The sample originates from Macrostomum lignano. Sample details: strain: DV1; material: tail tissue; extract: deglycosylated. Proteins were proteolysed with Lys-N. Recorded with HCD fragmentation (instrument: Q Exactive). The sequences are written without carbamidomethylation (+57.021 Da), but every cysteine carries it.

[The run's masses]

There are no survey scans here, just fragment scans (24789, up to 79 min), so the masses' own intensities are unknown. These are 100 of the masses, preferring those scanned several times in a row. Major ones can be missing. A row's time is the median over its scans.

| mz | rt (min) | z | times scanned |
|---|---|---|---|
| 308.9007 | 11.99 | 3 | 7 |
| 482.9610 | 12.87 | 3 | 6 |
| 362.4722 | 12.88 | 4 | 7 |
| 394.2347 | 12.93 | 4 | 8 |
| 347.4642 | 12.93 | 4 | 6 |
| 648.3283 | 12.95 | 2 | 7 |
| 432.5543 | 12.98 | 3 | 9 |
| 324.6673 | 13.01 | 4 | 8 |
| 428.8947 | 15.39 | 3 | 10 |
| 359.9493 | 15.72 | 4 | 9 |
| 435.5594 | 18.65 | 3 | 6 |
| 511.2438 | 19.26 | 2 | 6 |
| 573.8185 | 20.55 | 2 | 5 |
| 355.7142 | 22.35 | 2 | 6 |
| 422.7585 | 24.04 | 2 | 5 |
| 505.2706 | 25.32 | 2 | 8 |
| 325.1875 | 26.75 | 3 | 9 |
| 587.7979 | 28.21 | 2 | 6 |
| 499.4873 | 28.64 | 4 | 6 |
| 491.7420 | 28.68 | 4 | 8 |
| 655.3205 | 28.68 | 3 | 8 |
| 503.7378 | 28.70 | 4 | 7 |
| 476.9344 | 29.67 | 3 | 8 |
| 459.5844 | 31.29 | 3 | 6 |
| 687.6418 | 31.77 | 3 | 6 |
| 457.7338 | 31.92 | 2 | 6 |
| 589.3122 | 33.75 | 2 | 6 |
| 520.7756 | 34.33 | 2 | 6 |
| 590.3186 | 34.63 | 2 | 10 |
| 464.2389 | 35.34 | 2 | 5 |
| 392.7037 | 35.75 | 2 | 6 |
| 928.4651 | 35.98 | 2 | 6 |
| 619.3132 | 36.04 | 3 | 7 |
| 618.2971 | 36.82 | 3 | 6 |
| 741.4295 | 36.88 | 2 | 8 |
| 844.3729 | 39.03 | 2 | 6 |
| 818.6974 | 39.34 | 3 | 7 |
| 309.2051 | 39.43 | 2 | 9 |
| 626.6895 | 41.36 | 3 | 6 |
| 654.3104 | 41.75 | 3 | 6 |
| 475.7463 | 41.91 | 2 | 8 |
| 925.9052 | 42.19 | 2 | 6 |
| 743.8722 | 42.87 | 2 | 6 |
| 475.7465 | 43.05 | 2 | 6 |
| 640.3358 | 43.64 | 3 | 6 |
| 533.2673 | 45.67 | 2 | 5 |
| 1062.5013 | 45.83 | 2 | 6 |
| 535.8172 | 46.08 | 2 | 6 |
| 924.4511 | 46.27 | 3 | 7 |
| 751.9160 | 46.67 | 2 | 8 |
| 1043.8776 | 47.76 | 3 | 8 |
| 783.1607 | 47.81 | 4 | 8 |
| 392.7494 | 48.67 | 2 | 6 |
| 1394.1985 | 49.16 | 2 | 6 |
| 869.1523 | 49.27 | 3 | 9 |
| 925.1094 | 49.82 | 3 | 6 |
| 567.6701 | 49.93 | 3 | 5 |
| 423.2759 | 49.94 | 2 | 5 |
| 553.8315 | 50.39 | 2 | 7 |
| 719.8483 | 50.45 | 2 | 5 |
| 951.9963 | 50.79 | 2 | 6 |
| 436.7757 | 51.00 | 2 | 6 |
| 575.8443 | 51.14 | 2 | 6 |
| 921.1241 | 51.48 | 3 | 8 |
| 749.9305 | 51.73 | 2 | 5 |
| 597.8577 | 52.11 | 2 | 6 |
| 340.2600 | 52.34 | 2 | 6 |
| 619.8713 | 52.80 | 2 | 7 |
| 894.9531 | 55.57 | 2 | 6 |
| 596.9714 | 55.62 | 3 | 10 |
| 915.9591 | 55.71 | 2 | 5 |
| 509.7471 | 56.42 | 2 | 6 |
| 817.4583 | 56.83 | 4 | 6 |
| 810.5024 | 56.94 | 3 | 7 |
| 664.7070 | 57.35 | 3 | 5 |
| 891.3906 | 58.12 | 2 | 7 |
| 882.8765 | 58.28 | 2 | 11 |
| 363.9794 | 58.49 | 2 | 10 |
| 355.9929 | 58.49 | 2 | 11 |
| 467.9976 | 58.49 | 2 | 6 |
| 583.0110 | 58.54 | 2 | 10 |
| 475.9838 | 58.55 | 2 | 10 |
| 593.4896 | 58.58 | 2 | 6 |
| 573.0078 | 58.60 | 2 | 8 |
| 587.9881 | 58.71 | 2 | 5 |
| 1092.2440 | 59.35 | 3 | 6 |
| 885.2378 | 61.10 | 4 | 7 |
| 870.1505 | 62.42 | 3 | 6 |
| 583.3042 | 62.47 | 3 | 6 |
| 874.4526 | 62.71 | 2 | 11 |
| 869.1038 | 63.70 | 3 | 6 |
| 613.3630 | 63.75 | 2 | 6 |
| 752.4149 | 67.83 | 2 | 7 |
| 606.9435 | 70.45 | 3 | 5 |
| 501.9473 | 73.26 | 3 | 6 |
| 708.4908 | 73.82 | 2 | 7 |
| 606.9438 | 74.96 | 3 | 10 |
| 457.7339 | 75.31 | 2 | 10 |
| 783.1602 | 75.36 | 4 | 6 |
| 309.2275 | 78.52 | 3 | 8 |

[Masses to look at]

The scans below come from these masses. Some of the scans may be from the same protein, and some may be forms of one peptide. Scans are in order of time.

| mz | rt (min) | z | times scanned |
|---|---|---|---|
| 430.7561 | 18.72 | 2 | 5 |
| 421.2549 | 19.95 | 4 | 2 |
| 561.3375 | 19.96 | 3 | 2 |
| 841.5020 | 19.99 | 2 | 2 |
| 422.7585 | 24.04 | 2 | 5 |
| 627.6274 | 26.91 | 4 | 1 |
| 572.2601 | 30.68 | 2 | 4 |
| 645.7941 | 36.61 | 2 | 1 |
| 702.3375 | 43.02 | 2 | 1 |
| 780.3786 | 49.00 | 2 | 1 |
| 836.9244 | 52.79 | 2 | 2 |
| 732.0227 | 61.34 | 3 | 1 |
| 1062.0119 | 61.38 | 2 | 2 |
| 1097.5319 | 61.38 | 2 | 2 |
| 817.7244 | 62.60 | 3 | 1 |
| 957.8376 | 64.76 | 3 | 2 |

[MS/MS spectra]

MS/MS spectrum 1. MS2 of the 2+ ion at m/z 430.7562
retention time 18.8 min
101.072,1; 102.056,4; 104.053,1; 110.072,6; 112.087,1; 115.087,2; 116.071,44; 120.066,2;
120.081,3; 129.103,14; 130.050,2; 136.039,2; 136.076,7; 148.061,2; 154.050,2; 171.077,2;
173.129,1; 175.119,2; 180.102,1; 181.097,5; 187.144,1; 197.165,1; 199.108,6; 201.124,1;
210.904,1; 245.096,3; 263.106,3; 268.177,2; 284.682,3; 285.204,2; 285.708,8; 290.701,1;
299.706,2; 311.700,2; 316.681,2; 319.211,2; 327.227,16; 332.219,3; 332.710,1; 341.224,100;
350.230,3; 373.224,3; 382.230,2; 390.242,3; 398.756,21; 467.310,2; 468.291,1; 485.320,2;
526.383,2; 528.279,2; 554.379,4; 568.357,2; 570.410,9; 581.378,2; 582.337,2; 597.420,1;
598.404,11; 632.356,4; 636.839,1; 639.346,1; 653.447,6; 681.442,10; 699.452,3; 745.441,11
Fragment ions: immonium M 104.053, immonium R-NH3 112.087, y1 116.071, y2-CH4SO 199.108, y2-H2O 245.096, y2 263.106, b2-NH3 268.177, b2 285.204, b5-H2O²⁺ 290.701, b5²⁺ 299.706, b6²⁺ 373.224, p-CH4SO²⁺ 398.756, b4-H2O 467.310, b4-NH3 468.291, b4 485.320, a5 570.410, b5-NH3 581.378, b5 598.404, b6-CH4SO 681.442, b6 745.441
First choice: KRVTIM(ox)P, 0.99
Source protein: Histone H3 (BOX15_Mlig007297g1, A0A267ER72)

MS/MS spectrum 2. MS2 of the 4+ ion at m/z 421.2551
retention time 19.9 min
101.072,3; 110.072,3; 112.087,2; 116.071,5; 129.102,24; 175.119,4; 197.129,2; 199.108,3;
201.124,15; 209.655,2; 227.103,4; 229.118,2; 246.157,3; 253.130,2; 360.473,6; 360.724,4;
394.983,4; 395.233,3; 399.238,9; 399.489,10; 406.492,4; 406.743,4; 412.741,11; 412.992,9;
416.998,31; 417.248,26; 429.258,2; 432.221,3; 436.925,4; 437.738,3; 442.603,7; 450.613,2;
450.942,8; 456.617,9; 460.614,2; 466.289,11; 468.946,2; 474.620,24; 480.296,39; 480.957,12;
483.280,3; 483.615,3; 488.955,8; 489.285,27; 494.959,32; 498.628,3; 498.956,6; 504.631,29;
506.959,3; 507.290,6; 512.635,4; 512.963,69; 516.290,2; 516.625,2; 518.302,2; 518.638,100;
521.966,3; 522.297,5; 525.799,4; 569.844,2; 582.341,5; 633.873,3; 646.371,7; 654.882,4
Fragment ions: immonium Q 101.072, immonium R-NH3 112.087, b2-NH3 227.103, y2 246.157, y12⁴⁺ 360.473, y12⁴⁺+i 360.724, p-NH3⁴⁺ 416.998, p-NH3⁴⁺+i 417.248, y7²⁺ 429.258, y4 432.221, y11³⁺ 442.603, y12³⁺ 480.296, y13³⁺ 518.638, y11-NH3²⁺ 654.882
First choice: KDIQLARRIRGERA, 0.90
Source protein: Histone H3 (BOX15_Mlig007297g1, A0A267ER72)

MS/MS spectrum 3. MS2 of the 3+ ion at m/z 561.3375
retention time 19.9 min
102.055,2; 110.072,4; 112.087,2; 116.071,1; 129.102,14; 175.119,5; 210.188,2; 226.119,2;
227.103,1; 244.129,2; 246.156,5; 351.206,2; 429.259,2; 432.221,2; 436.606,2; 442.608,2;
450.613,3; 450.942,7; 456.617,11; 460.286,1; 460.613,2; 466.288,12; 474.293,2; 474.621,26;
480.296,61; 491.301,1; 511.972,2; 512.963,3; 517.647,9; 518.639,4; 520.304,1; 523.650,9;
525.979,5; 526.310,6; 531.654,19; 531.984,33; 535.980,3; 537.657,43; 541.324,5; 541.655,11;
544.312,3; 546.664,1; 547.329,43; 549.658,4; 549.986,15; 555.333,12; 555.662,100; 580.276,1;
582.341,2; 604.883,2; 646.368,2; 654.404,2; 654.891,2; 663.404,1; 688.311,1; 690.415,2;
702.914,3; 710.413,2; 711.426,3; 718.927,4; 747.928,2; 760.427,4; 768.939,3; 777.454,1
Same neutral mass as scan 2, at another charge and at about the same time. Shared peaks include that scan's y2, y4, y7²⁺, y12³⁺ and y13³⁺.
Fragment ions: immonium E 102.055, immonium R-NH3 112.087, b2-H2O 226.119, b2-NH3 227.103, b2 244.129, y2 246.156, y6²⁺ 351.206, y7²⁺ 429.259, y4 432.221, y12³⁺ 480.296, b8²⁺ 491.301, y13³⁺ 518.639, p-H2O³⁺ 555.333, p-NH3³⁺ 555.662, b11²⁺ 654.404, y11-NH3²⁺ 654.891, y11²⁺ 663.404, b12-NH3²⁺ 710.413, y12-NH3²⁺ 711.426, b12²⁺ 718.927, y13-NH3²⁺ 768.939, y13²⁺ 777.454
First choice: KDIQLARRIRGERA, 0.99
Source protein: Histone H3 (BOX15_Mlig007297g1, A0A267ER72)

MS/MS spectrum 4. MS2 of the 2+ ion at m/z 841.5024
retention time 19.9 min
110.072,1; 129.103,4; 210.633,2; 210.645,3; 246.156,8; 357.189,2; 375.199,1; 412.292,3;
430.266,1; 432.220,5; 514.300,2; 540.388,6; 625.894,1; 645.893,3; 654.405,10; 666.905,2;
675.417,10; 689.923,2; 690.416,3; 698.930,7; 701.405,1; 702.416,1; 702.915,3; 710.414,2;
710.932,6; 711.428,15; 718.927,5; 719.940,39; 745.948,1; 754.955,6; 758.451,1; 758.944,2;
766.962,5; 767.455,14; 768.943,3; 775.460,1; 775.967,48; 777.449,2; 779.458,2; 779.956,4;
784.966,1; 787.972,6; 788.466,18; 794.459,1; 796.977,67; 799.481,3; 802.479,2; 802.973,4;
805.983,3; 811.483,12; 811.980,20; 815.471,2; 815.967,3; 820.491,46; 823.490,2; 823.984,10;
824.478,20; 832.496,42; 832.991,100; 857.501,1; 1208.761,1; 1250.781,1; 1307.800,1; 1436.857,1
The same neutral mass as scan 3, at another charge and at about the same time. Shared peaks include that scan's b11²⁺, b12²⁺, y2, y4 and y13²⁺.
Fragment ions: y2 246.156, y3-H2O 357.189, y3 375.199, y4 432.220, b10²⁺ 625.894, b11-NH3²⁺ 645.893, b11²⁺ 654.405, y6 701.405, b12-NH3²⁺ 710.414, y12-H2O²⁺ 710.932, y12-NH3²⁺ 711.428, b12²⁺ 718.927, y12²⁺ 719.940, y13-NH3²⁺ 768.943, y13²⁺ 777.449, b13-H2O²⁺ 787.972, b13-NH3²⁺ 788.466, b13²⁺ 796.977, p-H2O²⁺ 832.496, p-NH3²⁺ 832.991, y7 857.501, b10 1250.781, b11 1307.800, b12 1436.857
First choice: KDIQLARRIRGERA, 0.99
Source protein: Histone H3 (BOX15_Mlig007297g1, A0A267ER72)

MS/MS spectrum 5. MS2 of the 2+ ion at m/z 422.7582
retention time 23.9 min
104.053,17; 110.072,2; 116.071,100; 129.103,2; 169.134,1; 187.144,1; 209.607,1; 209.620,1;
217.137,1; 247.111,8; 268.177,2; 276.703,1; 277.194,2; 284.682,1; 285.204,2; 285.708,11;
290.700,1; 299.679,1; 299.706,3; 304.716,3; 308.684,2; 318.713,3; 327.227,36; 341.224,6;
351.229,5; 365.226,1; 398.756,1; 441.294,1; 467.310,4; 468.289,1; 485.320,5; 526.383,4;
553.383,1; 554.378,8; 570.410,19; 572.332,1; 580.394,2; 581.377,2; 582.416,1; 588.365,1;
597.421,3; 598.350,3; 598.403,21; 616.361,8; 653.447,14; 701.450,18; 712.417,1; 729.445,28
Relative to scan 1, the neutral mass is about 16.00 Da lighter. The peaks in common include scan 1's b2, b4, b5, b5²⁺ and y1. Shifted by that mass, divided by the ion's charge: scan 1's b6 to 729.445, b6²⁺ to 365.226, y2 to 247.111.
Fragment ions: immonium M 104.053, y1 116.071, y2 247.111, b2-NH3 268.177, b2 285.204, b5-H2O²⁺ 290.700, b5²⁺ 299.706, b6²⁺ 365.226, b4-H2O 467.310, b4-NH3 468.289, b4 485.320, a5 570.410, b5-H2O 580.394, b5-NH3 581.377, b5 598.403, a6 701.450, b6-NH3 712.417, b6 729.445
First choice: KRVTIMP, 0.99
Source protein: Histone H3 (BOX15_Mlig007297g1, A0A267ER72)

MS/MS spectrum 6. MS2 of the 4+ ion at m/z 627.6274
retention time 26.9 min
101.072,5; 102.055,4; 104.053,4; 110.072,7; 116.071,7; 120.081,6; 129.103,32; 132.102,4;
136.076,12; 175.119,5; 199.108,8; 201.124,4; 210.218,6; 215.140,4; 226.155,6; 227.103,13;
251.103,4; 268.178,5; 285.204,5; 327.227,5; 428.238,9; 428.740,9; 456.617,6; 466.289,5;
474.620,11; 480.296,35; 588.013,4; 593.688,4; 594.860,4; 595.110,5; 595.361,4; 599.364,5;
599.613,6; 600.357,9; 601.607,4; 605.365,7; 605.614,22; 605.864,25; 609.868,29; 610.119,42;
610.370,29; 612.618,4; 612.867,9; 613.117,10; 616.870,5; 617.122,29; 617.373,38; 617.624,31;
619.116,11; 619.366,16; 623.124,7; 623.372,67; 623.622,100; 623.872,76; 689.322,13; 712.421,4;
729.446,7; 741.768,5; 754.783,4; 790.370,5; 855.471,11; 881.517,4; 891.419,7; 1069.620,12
Fragment ions: immonium Q 101.072, immonium E 102.055, immonium M 104.053, b2-NH3 268.178, b2 285.204, y12³⁺ 480.296, y15³⁺ 593.688, y10²⁺ 599.364, p-H2O⁴⁺ 623.124, p-NH3⁴⁺ 623.372, p-NH3⁴⁺+i 623.622, p-NH3⁴⁺+2i 623.872, b12²⁺ 712.421, b6 729.446, y19³⁺ 741.768, b19³⁺ 754.783, y15-NH3²⁺ 881.517, b9 1069.620
First choice: KRVTIMPKDIQLARRIRGERA, 0.90
Source protein: Histone H3 (BOX15_Mlig007297g1, A0A267ER72)

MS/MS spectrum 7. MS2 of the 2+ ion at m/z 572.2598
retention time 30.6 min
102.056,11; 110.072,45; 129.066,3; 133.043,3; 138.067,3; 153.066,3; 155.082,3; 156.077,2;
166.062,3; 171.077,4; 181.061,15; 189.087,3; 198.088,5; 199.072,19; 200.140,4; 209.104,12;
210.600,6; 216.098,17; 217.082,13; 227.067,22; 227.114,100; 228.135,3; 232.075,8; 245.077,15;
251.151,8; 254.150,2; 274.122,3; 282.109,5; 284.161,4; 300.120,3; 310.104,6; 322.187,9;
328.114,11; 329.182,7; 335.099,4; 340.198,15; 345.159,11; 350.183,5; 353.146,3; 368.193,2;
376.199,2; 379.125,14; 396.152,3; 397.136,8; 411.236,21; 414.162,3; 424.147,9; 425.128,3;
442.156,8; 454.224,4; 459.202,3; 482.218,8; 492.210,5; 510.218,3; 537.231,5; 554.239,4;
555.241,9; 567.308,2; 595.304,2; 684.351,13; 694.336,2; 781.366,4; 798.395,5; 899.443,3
Fragment ions: a1 102.056, immonium H 110.072, immonium C(cam) 133.043, int. TN-H2O 198.088, int. NL-CO 200.140, y2-H2O 209.104, int. TN 216.098, a2 217.082, b2-H2O 227.067, y2 227.114, int. NL 228.135, int. CA 232.075, b2 245.077, int. IH 251.151, int. LC 274.122, y3-H2O 322.187, b3-H2O 328.114, int. TNL 329.182, y3 340.198, int. LCA 345.159, y4 411.236, b4-H2O 442.156, int. NLCA 459.202, int. CAIH 482.218, b5-H2O 555.241, y6 684.351, y7-NH3 781.366, y7 798.395, y8 899.443
First choice: EDTNLCAIHA, 0.99
Source protein: Histone H3 (BOX15_Mlig007297g1, A0A267ER72)

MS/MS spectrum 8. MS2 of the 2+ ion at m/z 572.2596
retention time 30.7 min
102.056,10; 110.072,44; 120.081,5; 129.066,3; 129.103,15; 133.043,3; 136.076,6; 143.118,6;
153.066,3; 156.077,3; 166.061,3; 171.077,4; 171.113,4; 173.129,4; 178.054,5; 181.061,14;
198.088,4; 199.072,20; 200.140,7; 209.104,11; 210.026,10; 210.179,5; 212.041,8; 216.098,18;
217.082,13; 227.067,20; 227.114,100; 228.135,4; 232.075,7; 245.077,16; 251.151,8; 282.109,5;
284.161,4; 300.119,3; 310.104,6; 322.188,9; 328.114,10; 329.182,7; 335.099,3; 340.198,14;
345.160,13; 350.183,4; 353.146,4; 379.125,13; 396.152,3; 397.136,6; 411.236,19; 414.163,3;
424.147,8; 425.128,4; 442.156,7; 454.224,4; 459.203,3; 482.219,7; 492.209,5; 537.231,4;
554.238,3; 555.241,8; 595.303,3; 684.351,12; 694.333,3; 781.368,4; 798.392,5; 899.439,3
Same precursor as scan 7 and at about the same time. Shared peaks include scan 7's b2, y2, y3, y4, y6, y7 and y8.
Fragment ions: a1 102.056, immonium H 110.072, immonium C(cam) 133.043, int. TN-H2O 198.088, int. NL-CO 200.140, y2-H2O 209.104, int. TN 216.098, a2 217.082, b2-H2O 227.067, y2 227.114, int. NL 228.135, int. CA 232.075, b2 245.077, int. IH 251.151, y3-H2O 322.188, b3-H2O 328.114, int. TNL 329.182, y3 340.198, int. LCA 345.160, y4 411.236, b4-H2O 442.156, int. NLCA 459.203, int. CAIH 482.219, b5-H2O 555.241, y6 684.351, y7-NH3 781.368, y7 798.392, y8 899.439
First choice: EDTNLCAIHA, 0.99
Source protein: Histone H3 (BOX15_Mlig007297g1, A0A267ER72)

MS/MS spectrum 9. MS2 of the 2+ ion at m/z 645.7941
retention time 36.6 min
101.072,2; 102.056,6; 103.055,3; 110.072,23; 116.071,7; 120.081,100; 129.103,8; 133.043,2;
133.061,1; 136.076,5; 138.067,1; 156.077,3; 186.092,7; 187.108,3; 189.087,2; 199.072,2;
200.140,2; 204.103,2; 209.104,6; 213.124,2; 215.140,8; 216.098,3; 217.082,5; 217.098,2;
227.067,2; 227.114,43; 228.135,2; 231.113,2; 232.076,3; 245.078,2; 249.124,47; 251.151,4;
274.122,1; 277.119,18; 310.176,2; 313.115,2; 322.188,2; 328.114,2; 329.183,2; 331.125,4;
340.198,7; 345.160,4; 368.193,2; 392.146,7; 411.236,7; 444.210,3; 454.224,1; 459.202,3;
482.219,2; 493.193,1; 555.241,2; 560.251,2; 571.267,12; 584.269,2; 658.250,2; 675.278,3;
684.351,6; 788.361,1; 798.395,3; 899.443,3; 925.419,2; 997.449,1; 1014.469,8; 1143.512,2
Relative to scan 7, this peptide measures about 147.07 Da heavier. The peaks in common include scan 7's y2, y3, y4, y6, y7 and y8. Moved by the same mass: scan 7's b2 to 392.146 (b3 here).
Fragment ions: immonium E 102.056, immonium H 110.072, immonium F 120.081, immonium C(cam) 133.043, int. DT-CO 189.087, int. DT-H2O 199.072, int. NL-CO 200.140, y2-H2O 209.104, int. TN 216.098, int. DT 217.082, int. ED-H2O 227.067, y2 227.114, int. NL 228.135, int. CA 232.076, int. ED 245.078, a2 249.124, int. IH 251.151, int. LC 274.122, b2 277.119, int. DTN-H2O 313.115, y3-H2O 322.188, int. TNL 329.183, int. DTN 331.125, y3 340.198, int. LCA 345.160, b3 392.146, y4 411.236, int. DTNL 444.210, int. NLCA 459.202, int. CAIH 482.219, b4 493.193, y5 571.267, y6 684.351, y7 798.395, y8 899.443, y9-NH3 997.449, y9 1014.469, y10 1143.512
First choice: FEDTNLCAIHA, 0.99
Source protein: Histone H3 (BOX15_Mlig007297g1, A0A267ER72)

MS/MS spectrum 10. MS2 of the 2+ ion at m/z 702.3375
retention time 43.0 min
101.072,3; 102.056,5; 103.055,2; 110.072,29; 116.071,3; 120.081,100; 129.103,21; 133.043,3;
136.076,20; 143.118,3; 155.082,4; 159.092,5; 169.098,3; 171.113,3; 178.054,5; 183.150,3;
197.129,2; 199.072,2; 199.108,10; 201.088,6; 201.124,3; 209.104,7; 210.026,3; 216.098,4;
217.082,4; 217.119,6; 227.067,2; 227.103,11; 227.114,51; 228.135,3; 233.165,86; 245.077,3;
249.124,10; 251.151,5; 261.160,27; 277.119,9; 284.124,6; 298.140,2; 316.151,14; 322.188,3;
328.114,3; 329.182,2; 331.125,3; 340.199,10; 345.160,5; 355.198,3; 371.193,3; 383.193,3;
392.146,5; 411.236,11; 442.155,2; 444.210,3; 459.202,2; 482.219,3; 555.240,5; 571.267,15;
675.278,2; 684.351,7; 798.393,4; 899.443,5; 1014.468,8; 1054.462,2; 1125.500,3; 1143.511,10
Compared with scan 9, the neutral mass is about 113.09 Da heavier. The peaks in common include scan 9's y3, y4, y5, y6, y7, y8, y9 and y10.
Fragment ions: immonium E 102.056, immonium H 110.072, immonium F 120.081, immonium C(cam) 133.043, int. DT-H2O 199.072, y2-H2O 209.104, int. TN 216.098, int. DT 217.082, int. ED-H2O 227.067, y2 227.114, int. NL 228.135, a2 233.165, int. ED 245.077, int. FE-CO 249.124, int. IH 251.151, b2 261.160, int. FE 277.119, y3-H2O 322.188, int. TNL 329.182, int. DTN 331.125, y3 340.199, int. LCA 345.160, int. FED 392.146, y4 411.236, int. DTNL 444.210, int. NLCA 459.202, int. CAIH 482.219, y5 571.267, y6 684.351, y7 798.393, y8 899.443, y9 1014.468, y10-H2O 1125.500, y10 1143.511
First choice: LFEDTNLCAIHA, 0.99
Source protein: Histone H3 (BOX15_Mlig007297g1, A0A267ER72)

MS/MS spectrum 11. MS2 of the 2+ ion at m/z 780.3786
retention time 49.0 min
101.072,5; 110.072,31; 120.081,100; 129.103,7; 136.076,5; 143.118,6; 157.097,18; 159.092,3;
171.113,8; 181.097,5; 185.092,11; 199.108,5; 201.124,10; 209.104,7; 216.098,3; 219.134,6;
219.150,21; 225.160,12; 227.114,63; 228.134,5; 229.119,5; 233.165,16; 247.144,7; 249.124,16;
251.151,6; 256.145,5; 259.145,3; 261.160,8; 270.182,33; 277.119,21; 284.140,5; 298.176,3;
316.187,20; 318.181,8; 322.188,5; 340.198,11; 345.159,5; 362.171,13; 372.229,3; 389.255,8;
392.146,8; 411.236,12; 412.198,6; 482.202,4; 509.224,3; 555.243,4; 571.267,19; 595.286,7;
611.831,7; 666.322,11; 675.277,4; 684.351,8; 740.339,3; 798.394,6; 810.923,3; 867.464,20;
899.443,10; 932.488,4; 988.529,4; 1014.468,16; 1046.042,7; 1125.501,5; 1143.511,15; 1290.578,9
Against scan 10, the neutral mass is about 156.08 Da heavier. Shared peaks include that scan's y3, y4, y5, y6, y7, y8, y9 and y10.
Fragment ions: immonium H 110.072, immonium F 120.081, a2 129.103, int. GL-CO 143.118, b2 157.097, int. GL 171.113, y2-H2O 209.104, int. TN 216.098, y2 227.114, int. NL 228.134, int. LF-CO 233.165, int. FE-CO 249.124, int. IH 251.151, int. LF 261.160, b3 270.182, int. FE 277.119, int. GLF 318.181, y3-H2O 322.188, y3 340.198, int. LCA 345.159, int. FED 392.146, y4 411.236, y5 571.267, y6 684.351, y7 798.394, y8 899.443, y9 1014.468, y10-H2O 1125.501, y10 1143.511, y11 1290.578
First choice: VGLFEDTNLCAIHA, 0.99
Source protein: Histone H3 (BOX15_Mlig007297g1, A0A267ER72)

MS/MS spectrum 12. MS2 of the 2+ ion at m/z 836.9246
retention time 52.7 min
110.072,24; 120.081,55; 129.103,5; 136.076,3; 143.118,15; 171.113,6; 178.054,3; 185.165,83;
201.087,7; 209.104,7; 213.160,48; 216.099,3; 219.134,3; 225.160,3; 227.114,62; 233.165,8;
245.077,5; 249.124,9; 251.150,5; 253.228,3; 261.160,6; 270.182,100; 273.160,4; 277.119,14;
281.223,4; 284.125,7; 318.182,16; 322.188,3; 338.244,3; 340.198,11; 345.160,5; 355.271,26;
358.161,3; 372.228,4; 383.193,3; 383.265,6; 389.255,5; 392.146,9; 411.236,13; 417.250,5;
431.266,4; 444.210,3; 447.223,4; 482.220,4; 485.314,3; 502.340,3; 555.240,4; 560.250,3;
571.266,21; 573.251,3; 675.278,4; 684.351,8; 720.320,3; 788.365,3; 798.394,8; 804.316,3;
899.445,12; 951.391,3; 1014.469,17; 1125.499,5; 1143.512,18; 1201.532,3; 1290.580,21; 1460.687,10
Relative to scan 11, the neutral mass is about 113.09 Da heavier. Recurring here: scan 11's y4, y5, y6, y7, y8, y9, y10 and y11. Moved by the same mass: scan 11's b2 to 270.182 (b3 here), b3 to 383.265 (b4 here).
Fragment ions: immonium H 110.072, immonium F 120.081, int. GL-CO 143.118, int. GL 171.113, a2 185.165, y2-H2O 209.104, b2 213.160, int. TN 216.099, y2 227.114, int. LF-CO 233.165, int. ED 245.077, int. FE-CO 249.124, int. IH 251.150, int. LF 261.160, b3 270.182, int. FE 277.119, int. GLF 318.182, y3-H2O 322.188, y3 340.198, int. LCA 345.160, a4 355.271, b4 383.265, int. FED 392.146, y4 411.236, int. VGLF 417.250, int. DTNL 444.210, int. GLFE 447.223, int. CAIH 482.220, y5 571.266, y6 684.351, y7 798.394, y8 899.445, y9 1014.469, y10-H2O 1125.499, y10 1143.512, y11 1290.580, y13 1460.687
First choice: LVGLFEDTNLCAIHA, 0.99
Source protein: Histone H3 (BOX15_Mlig007297g1, A0A267ER72)

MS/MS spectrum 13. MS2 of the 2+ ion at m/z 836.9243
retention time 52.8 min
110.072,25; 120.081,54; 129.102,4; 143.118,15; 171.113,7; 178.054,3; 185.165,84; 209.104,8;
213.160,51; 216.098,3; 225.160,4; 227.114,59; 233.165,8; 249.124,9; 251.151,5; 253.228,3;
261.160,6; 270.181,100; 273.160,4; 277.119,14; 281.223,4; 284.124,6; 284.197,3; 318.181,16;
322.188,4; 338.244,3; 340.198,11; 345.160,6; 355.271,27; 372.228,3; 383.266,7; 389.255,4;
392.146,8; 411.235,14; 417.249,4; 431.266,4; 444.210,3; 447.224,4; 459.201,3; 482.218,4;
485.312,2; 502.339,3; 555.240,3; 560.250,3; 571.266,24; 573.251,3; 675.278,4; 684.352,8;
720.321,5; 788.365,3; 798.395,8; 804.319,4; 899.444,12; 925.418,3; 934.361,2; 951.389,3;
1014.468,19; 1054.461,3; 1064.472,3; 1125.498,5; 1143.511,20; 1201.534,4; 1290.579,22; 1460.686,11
Same precursor as scan 12 and at about the same time. Recurring here: scan 12's y5, y6, y7, y8, y9, y10, y11 and y13.
Fragment ions: immonium H 110.072, immonium F 120.081, int. GL-CO 143.118, int. GL 171.113, a2 185.165, y2-H2O 209.104, b2 213.160, int. TN 216.098, y2 227.114, int. LF-CO 233.165, int. FE-CO 249.124, int. IH 251.151, int. LF 261.160, b3 270.181, int. FE 277.119, int. GLF 318.181, y3-H2O 322.188, y3 340.198, int. LCA 345.160, a4 355.271, b4 383.266, int. FED 392.146, y4 411.235, int. VGLF 417.249, int. DTNL 444.210, int. GLFE 447.224, int. NLCA 459.201, int. CAIH 482.218, y5 571.266, y6 684.352, y7 798.395, y8 899.444, y9 1014.468, y10-H2O 1125.498, y10 1143.511, y11 1290.579, y13 1460.686
First choice: LVGLFEDTNLCAIHA, 0.99
Source protein: Histone H3 (BOX15_Mlig007297g1, A0A267ER72)

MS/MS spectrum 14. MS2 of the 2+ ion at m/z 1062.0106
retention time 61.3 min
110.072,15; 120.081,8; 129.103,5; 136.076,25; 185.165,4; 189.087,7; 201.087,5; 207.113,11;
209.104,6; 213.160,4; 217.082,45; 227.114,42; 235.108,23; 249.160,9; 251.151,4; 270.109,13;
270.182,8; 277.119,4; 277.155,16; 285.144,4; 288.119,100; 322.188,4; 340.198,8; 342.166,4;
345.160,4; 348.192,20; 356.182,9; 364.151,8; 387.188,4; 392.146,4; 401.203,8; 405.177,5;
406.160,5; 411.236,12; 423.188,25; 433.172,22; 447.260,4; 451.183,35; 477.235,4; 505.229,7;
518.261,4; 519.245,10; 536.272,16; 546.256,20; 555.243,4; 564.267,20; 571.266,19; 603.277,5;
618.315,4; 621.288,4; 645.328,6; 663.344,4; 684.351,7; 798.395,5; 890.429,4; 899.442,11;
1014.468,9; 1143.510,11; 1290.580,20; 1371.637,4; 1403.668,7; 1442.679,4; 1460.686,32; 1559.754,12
Relative to scan 12, the neutral mass is about 450.17 Da heavier. The peaks in common include scan 12's y5, y6, y7, y8, y9, y10, y11 and y13.
Fragment ions: immonium H 110.072, immonium F 120.081, immonium Y 136.076, int. LV-CO 185.165, a2 189.087, int. EA 201.087, int. AY-CO 207.113, y2-H2O 209.104, int. LV 213.160, b2 217.082, y2 227.114, int. AY 235.108, int. YL-CO 249.160, int. IH 251.151, b3-H2O 270.109, int. LVG 270.182, int. FE 277.119, int. YL 277.155, b3 288.119, y3-H2O 322.188, y3 340.198, int. LCA 345.160, int. AYL 348.192, int. EAY 364.151, int. FED 392.146, y4 411.236, a4 423.188, b4-H2O 433.172, int. AYLV 447.260, b4 451.183, int. EAYL 477.235, int. LFED 505.229, a5 536.272, b5-H2O 546.256, b5 564.267, y5 571.266, b6-H2O 645.328, y6 684.351, y7 798.395, y8 899.442, y9 1014.468, y10 1143.510, y11 1290.580, y12 1403.668, y13-H2O 1442.679, y13 1460.686, y14 1559.754
First choice: SEAYLVGLFEDTNLCAIHA, 0.99
Source protein: Histone H3 (BOX15_Mlig007297g1, A0A267ER72)

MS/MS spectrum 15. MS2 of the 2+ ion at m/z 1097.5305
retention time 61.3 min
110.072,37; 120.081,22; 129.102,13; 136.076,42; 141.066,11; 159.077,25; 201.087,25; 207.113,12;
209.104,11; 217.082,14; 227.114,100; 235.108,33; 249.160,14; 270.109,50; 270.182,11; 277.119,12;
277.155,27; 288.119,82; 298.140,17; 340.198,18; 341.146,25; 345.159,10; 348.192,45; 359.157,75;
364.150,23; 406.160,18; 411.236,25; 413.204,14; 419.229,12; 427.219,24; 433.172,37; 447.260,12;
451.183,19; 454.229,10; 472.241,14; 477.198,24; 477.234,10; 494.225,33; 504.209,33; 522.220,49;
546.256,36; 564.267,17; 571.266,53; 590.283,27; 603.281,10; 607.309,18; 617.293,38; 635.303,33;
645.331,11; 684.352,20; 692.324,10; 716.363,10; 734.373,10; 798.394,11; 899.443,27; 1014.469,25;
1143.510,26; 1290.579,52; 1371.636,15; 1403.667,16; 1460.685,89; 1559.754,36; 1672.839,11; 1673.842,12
Compared with scan 14, this peptide measures about 71.04 Da heavier. Shared peaks include scan 14's y7, y8, y9, y10, y11, y12, y13 and y14. Shifted by that mass: that scan's b2 to 288.119 (b3 here), b3 to 359.157 (b4 here), b4 to 522.220 (b5 here), b5 to 635.303 (b6 here).
Fragment ions: immonium H 110.072, immonium F 120.081, immonium Y 136.076, b2-H2O 141.066, b2 159.077, int. EA 201.087, int. AY-CO 207.113, y2-H2O 209.104, int. SE 217.082, y2 227.114, int. AY 235.108, int. YL-CO 249.160, b3-H2O 270.109, int. LVG 270.182, int. FE 277.119, int. YL 277.155, b3 288.119, y3 340.198, b4-H2O 341.146, int. LCA 345.159, int. AYL 348.192, b4 359.157, int. EAY 364.150, y4 411.236, int. AYLV 447.260, int. SEAY 451.183, int. EAYL 477.234, a5 494.225, b5-H2O 504.209, b5 522.220, y5 571.266, a6 607.309, b6-H2O 617.293, b6 635.303, y6 684.352, b7-H2O 716.363, b7 734.373, y7 798.394, y8 899.443, y9 1014.469, y10 1143.510, y11 1290.579, y12 1403.667, y13 1460.685, y14 1559.754, y15 1672.839, y15+i 1673.842
First choice: ASEAYLVGLFEDTNLCAIHA, 0.99
Source protein: Histone H3 (BOX15_Mlig007297g1, A0A267ER72)

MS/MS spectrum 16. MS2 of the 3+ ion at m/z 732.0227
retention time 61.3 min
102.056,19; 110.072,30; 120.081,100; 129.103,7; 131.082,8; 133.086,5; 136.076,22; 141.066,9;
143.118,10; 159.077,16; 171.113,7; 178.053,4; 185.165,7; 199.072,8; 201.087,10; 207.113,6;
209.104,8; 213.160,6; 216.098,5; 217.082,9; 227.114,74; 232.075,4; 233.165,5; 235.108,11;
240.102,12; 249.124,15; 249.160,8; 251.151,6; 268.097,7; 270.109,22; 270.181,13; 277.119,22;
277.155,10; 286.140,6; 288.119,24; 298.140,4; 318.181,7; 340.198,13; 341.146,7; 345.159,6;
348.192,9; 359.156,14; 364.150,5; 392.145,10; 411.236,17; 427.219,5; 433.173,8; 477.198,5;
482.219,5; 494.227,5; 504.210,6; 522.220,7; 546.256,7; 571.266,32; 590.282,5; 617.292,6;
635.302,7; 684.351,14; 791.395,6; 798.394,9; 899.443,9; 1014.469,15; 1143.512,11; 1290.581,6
The same neutral mass as scan 15, at another charge and at about the same time. Recurring here: that scan's y4, y5, y6, y7, y8, y9, y10 and y11.
Fragment ions: immonium E 102.056, immonium H 110.072, immonium F 120.081, a2 131.082, immonium Y 136.076, b2-H2O 141.066, int. GL-CO 143.118, b2 159.077, int. GL 171.113, int. LV-CO 185.165, int. SE-H2O 199.072, int. EA 201.087, int. AY-CO 207.113, y2-H2O 209.104, int. LV 213.160, int. TN 216.098, int. SE 217.082, y2 227.114, int. CA 232.075, int. AY 235.108, int. FE-CO 249.124, int. YL-CO 249.160, int. IH 251.151, b3-H2O 270.109, int. LVG 270.181, int. FE 277.119, int. YL 277.155, y5²⁺ 286.140, b3 288.119, int. GLF 318.181, y3 340.198, b4-H2O 341.146, int. LCA 345.159, int. AYL 348.192, b4 359.156, int. EAY 364.150, int. FED 392.145, y4 411.236, int. CAIH 482.219, a5 494.227, b5-H2O 504.210, b5 522.220, y5 571.266, b6-H2O 617.292, b6 635.302, y6 684.351, b8 791.395, y7 798.394, y8 899.443, y9 1014.469, y10 1143.512, y11 1290.581
First choice: ASEAYLVGLFEDTNLCAIHA, 0.99
Source protein: Histone H3 (BOX15_Mlig007297g1, A0A267ER72)

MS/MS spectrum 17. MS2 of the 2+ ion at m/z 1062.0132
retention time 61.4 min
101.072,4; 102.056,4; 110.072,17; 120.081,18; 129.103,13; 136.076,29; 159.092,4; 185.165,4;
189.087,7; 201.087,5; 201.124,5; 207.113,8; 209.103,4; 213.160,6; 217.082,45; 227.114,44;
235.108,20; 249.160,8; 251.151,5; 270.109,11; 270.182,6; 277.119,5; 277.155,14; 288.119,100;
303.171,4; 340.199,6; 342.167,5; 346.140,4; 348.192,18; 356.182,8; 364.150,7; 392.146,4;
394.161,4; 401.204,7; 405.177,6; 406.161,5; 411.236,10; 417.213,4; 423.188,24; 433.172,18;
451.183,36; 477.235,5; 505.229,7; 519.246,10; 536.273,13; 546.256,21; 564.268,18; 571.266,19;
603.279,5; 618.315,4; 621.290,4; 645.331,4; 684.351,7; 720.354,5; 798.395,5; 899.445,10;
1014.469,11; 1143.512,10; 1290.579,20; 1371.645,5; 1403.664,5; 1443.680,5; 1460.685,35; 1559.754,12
The same precursor as scan 14 and at about the same time. Recurring here: that scan's y7, y8, y9, y10, y11, y12, y13 and y14.
Fragment ions: immonium E 102.056, immonium H 110.072, immonium F 120.081, immonium Y 136.076, int. LV-CO 185.165, a2 189.087, int. EA 201.087, int. AY-CO 207.113, y2-H2O 209.103, int. LV 213.160, b2 217.082, y2 227.114, int. AY 235.108, int. YL-CO 249.160, int. IH 251.151, b3-H2O 270.109, int. LVG 270.182, int. FE 277.119, int. YL 277.155, b3 288.119, y3 340.199, int. EAY-H2O 346.140, int. AYL 348.192, int. EAY 364.150, int. FED 392.146, y4 411.236, a4 423.188, b4-H2O 433.172, b4 451.183, int. EAYL 477.235, int. LFED 505.229, a5 536.273, b5-H2O 546.256, b5 564.268, y5 571.266, b6-H2O 645.331, y6 684.351, b7 720.354, y7 798.395, y8 899.445, y9 1014.469, y10 1143.512, y11 1290.579, y12 1403.664, y13 1460.685, y14 1559.754
First choice: SEAYLVGLFEDTNLCAIHA, 0.99
Source protein: Histone H3 (BOX15_Mlig007297g1, A0A267ER72)

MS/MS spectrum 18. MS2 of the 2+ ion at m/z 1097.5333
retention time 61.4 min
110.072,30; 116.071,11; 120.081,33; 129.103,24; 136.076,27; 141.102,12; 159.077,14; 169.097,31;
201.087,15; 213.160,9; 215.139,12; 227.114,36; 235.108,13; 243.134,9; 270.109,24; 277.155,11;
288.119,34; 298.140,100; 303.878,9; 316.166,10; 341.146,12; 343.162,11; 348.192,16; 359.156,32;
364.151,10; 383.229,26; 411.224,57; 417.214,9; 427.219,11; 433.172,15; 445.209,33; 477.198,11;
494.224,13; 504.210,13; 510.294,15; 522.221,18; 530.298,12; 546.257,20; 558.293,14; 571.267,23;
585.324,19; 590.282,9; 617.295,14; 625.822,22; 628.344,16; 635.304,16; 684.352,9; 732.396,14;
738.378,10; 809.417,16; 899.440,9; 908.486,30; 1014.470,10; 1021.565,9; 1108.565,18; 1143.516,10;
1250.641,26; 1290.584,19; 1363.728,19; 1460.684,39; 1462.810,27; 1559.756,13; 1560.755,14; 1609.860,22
The same precursor as scan 15 and at about the same time. Recurring here: scan 15's y5, y6, y8, y9, y10, y11, y13 and y14.
Fragment ions: immonium H 110.072, immonium F 120.081, immonium Y 136.076, b2 159.077, y2 227.114, b3-H2O 270.109, b3 288.119, b4-H2O 341.146, int. AYL 348.192, b4 359.156, int. EAY 364.151, a5 494.224, b5-H2O 504.210, b5 522.221, y5 571.267, b6-H2O 617.295, b6 635.304, y6 684.352, y8 899.440, y9 1014.470, y10 1143.516, y11 1290.584, y13 1460.684, y14 1559.756, y14+i 1560.755
First choice: ASEAYLVGLFEDTNLCAIHA, 0.99
Source protein: Histone H3 (BOX15_Mlig007297g1, A0A267ER72)

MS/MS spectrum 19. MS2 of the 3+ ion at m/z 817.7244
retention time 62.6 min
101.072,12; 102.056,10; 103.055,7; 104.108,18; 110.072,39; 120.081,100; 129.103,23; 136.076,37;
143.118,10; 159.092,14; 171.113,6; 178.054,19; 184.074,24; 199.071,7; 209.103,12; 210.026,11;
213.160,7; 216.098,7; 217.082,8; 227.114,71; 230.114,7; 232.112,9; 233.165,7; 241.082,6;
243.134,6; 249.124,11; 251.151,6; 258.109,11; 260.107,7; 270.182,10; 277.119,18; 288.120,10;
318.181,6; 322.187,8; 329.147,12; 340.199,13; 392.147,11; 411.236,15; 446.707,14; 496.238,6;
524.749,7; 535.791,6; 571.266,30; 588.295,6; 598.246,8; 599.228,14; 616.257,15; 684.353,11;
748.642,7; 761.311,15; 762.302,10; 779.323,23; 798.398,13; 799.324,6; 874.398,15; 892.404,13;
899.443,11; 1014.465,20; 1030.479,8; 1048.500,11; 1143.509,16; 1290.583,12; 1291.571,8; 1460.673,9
Relative to scan 18, this peptide measures about 257.10 Da heavier. Shared peaks include that scan's y2, y5, y6, y8, y9, y10, y11 and y13. Shifted by that mass: that scan's b4 to 616.257 (b6 here), b5 to 779.323 (b7 here), b6 to 892.404 (b8 here).
Fragment ions: a1 101.072, immonium E 102.056, immonium H 110.072, immonium F 120.081, immonium Y 136.076, int. GL-CO 143.118, int. GL 171.113, int. SE-H2O 199.071, y2-H2O 209.103, int. LV 213.160, int. TN 216.098, int. SE 217.082, y2 227.114, a2 230.114, b2-NH3 241.082, int. FE-CO 249.124, int. IH 251.151, b2 258.109, int. LVG 270.182, int. FE 277.119, int. EAS 288.120, int. GLF 318.181, y3-H2O 322.187, b3 329.147, y3 340.199, int. FED 392.147, y4 411.236, y5 571.266, b6-H2O 598.246, b6-NH3 599.228, b6 616.257, y6 684.353, b7-H2O 761.311, b7-NH3 762.302, b7 779.323, y7 798.398, b8-H2O 874.398, b8 892.404, y8 899.443, y9 1014.465, b10-H2O 1030.479, b10 1048.500, y10 1143.509, y11 1290.583, y13 1460.673
First choice: QEASEAYLVGLFEDTNLCAIHA, 0.99
Source protein: Histone H3 (BOX15_Mlig007297g1, A0A267ER72)

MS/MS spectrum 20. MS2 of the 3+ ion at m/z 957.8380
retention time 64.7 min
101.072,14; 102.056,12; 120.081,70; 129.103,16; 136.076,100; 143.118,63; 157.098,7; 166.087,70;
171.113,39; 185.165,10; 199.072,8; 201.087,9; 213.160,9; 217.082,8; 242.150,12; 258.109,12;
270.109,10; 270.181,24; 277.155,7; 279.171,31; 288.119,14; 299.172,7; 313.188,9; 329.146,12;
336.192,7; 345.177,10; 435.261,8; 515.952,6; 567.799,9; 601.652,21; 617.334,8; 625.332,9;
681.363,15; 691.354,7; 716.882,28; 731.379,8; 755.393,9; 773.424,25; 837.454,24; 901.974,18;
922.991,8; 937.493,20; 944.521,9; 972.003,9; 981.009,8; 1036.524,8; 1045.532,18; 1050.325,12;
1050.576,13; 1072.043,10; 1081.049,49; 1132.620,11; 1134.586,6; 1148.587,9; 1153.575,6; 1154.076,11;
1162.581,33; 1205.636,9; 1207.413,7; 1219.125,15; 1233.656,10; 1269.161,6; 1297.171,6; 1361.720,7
Fragment ions: immonium Q 101.072, immonium E 102.056, immonium F 120.081, int. VG-CO 129.103, immonium Y 136.076, int. AV-CO 143.118, int. VG 157.098, y1 166.087, int. AV 171.113, int. LV-CO 185.165, int. TD-H2O 199.072, int. EA 201.087, int. LV 213.160, int. TD 217.082, int. LQ 242.150, int. QE 258.109, int. EAS-H2O 270.109, int. LVG 270.181, int. YL 277.155, y2 279.171, int. EAS 288.119, b5-NH3²⁺ 299.172, int. QAL 313.188, int. QEA 329.146, y3 336.192, b3 345.177, y4 435.261, b10²⁺ 567.799, b11²⁺ 617.334, b12²⁺ 681.363, b13²⁺ 716.882, b14²⁺ 773.424, b15²⁺ 837.454, b16²⁺ 901.974, b17²⁺ 937.493, b18-H2O²⁺ 972.003, b18²⁺ 981.009, b19-H2O²⁺ 1036.524, b19²⁺ 1045.532, b20-H2O²⁺ 1072.043, b20²⁺ 1081.049, b10 1134.586, b21-H2O²⁺ 1153.575, b21-NH3²⁺ 1154.076, b21²⁺ 1162.581, b22²⁺ 1219.125, b11 1233.656, b24²⁺ 1297.171, b12 1361.720
First choice: KTDLRFQSSAVQALQEASEAYLVGLF, 0.99
Source protein: Histone H3 (BOX15_Mlig007297g1, A0A267ER72)

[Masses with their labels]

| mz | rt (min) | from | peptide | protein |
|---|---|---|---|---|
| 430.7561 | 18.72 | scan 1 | KRVTIM(ox)P | Histone H3 (A0A267ER72) |
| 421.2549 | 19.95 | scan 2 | KDIQLARRIRGERA | Histone H3 (A0A267ER72) |
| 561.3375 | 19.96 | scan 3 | KDIQLARRIRGERA | Histone H3 (A0A267ER72) |
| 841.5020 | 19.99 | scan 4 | KDIQLARRIRGERA | Histone H3 (A0A267ER72) |
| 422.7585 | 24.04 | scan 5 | KRVTIMP | Histone H3 (A0A267ER72) |
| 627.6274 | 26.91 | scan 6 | KRVTIMPKDIQLARRIRGERA | Histone H3 (A0A267ER72) |
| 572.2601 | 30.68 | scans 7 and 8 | EDTNLCAIHA | Histone H3 (A0A267ER72) |
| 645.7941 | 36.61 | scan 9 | FEDTNLCAIHA | Histone H3 (A0A267ER72) |
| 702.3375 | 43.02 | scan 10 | LFEDTNLCAIHA | Histone H3 (A0A267ER72) |
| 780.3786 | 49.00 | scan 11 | VGLFEDTNLCAIHA | Histone H3 (A0A267ER72) |
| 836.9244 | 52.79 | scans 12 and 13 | LVGLFEDTNLCAIHA | Histone H3 (A0A267ER72) |
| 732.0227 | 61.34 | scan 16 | ASEAYLVGLFEDTNLCAIHA | Histone H3 (A0A267ER72) |
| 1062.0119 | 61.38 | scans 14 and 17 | SEAYLVGLFEDTNLCAIHA | Histone H3 (A0A267ER72) |
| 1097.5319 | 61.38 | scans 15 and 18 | ASEAYLVGLFEDTNLCAIHA | Histone H3 (A0A267ER72) |
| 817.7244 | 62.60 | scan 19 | QEASEAYLVGLFEDTNLCAIHA | Histone H3 (A0A267ER72) |
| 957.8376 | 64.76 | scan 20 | KTDLRFQSSAVQALQEASEAYLVGLF | Histone H3 (A0A267ER72) |

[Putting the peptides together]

- Scans 1, 2, 3, 4, 5, 6, 7, 8, 9, 10, 11, 12, 13, 14, 15, 16, 17, 18, 19 and 20: 12 peptides of Histone H3 (BOX15_Mlig007297g1, A0A267ER72). These scans cover residues 94-150 of its 150 residues.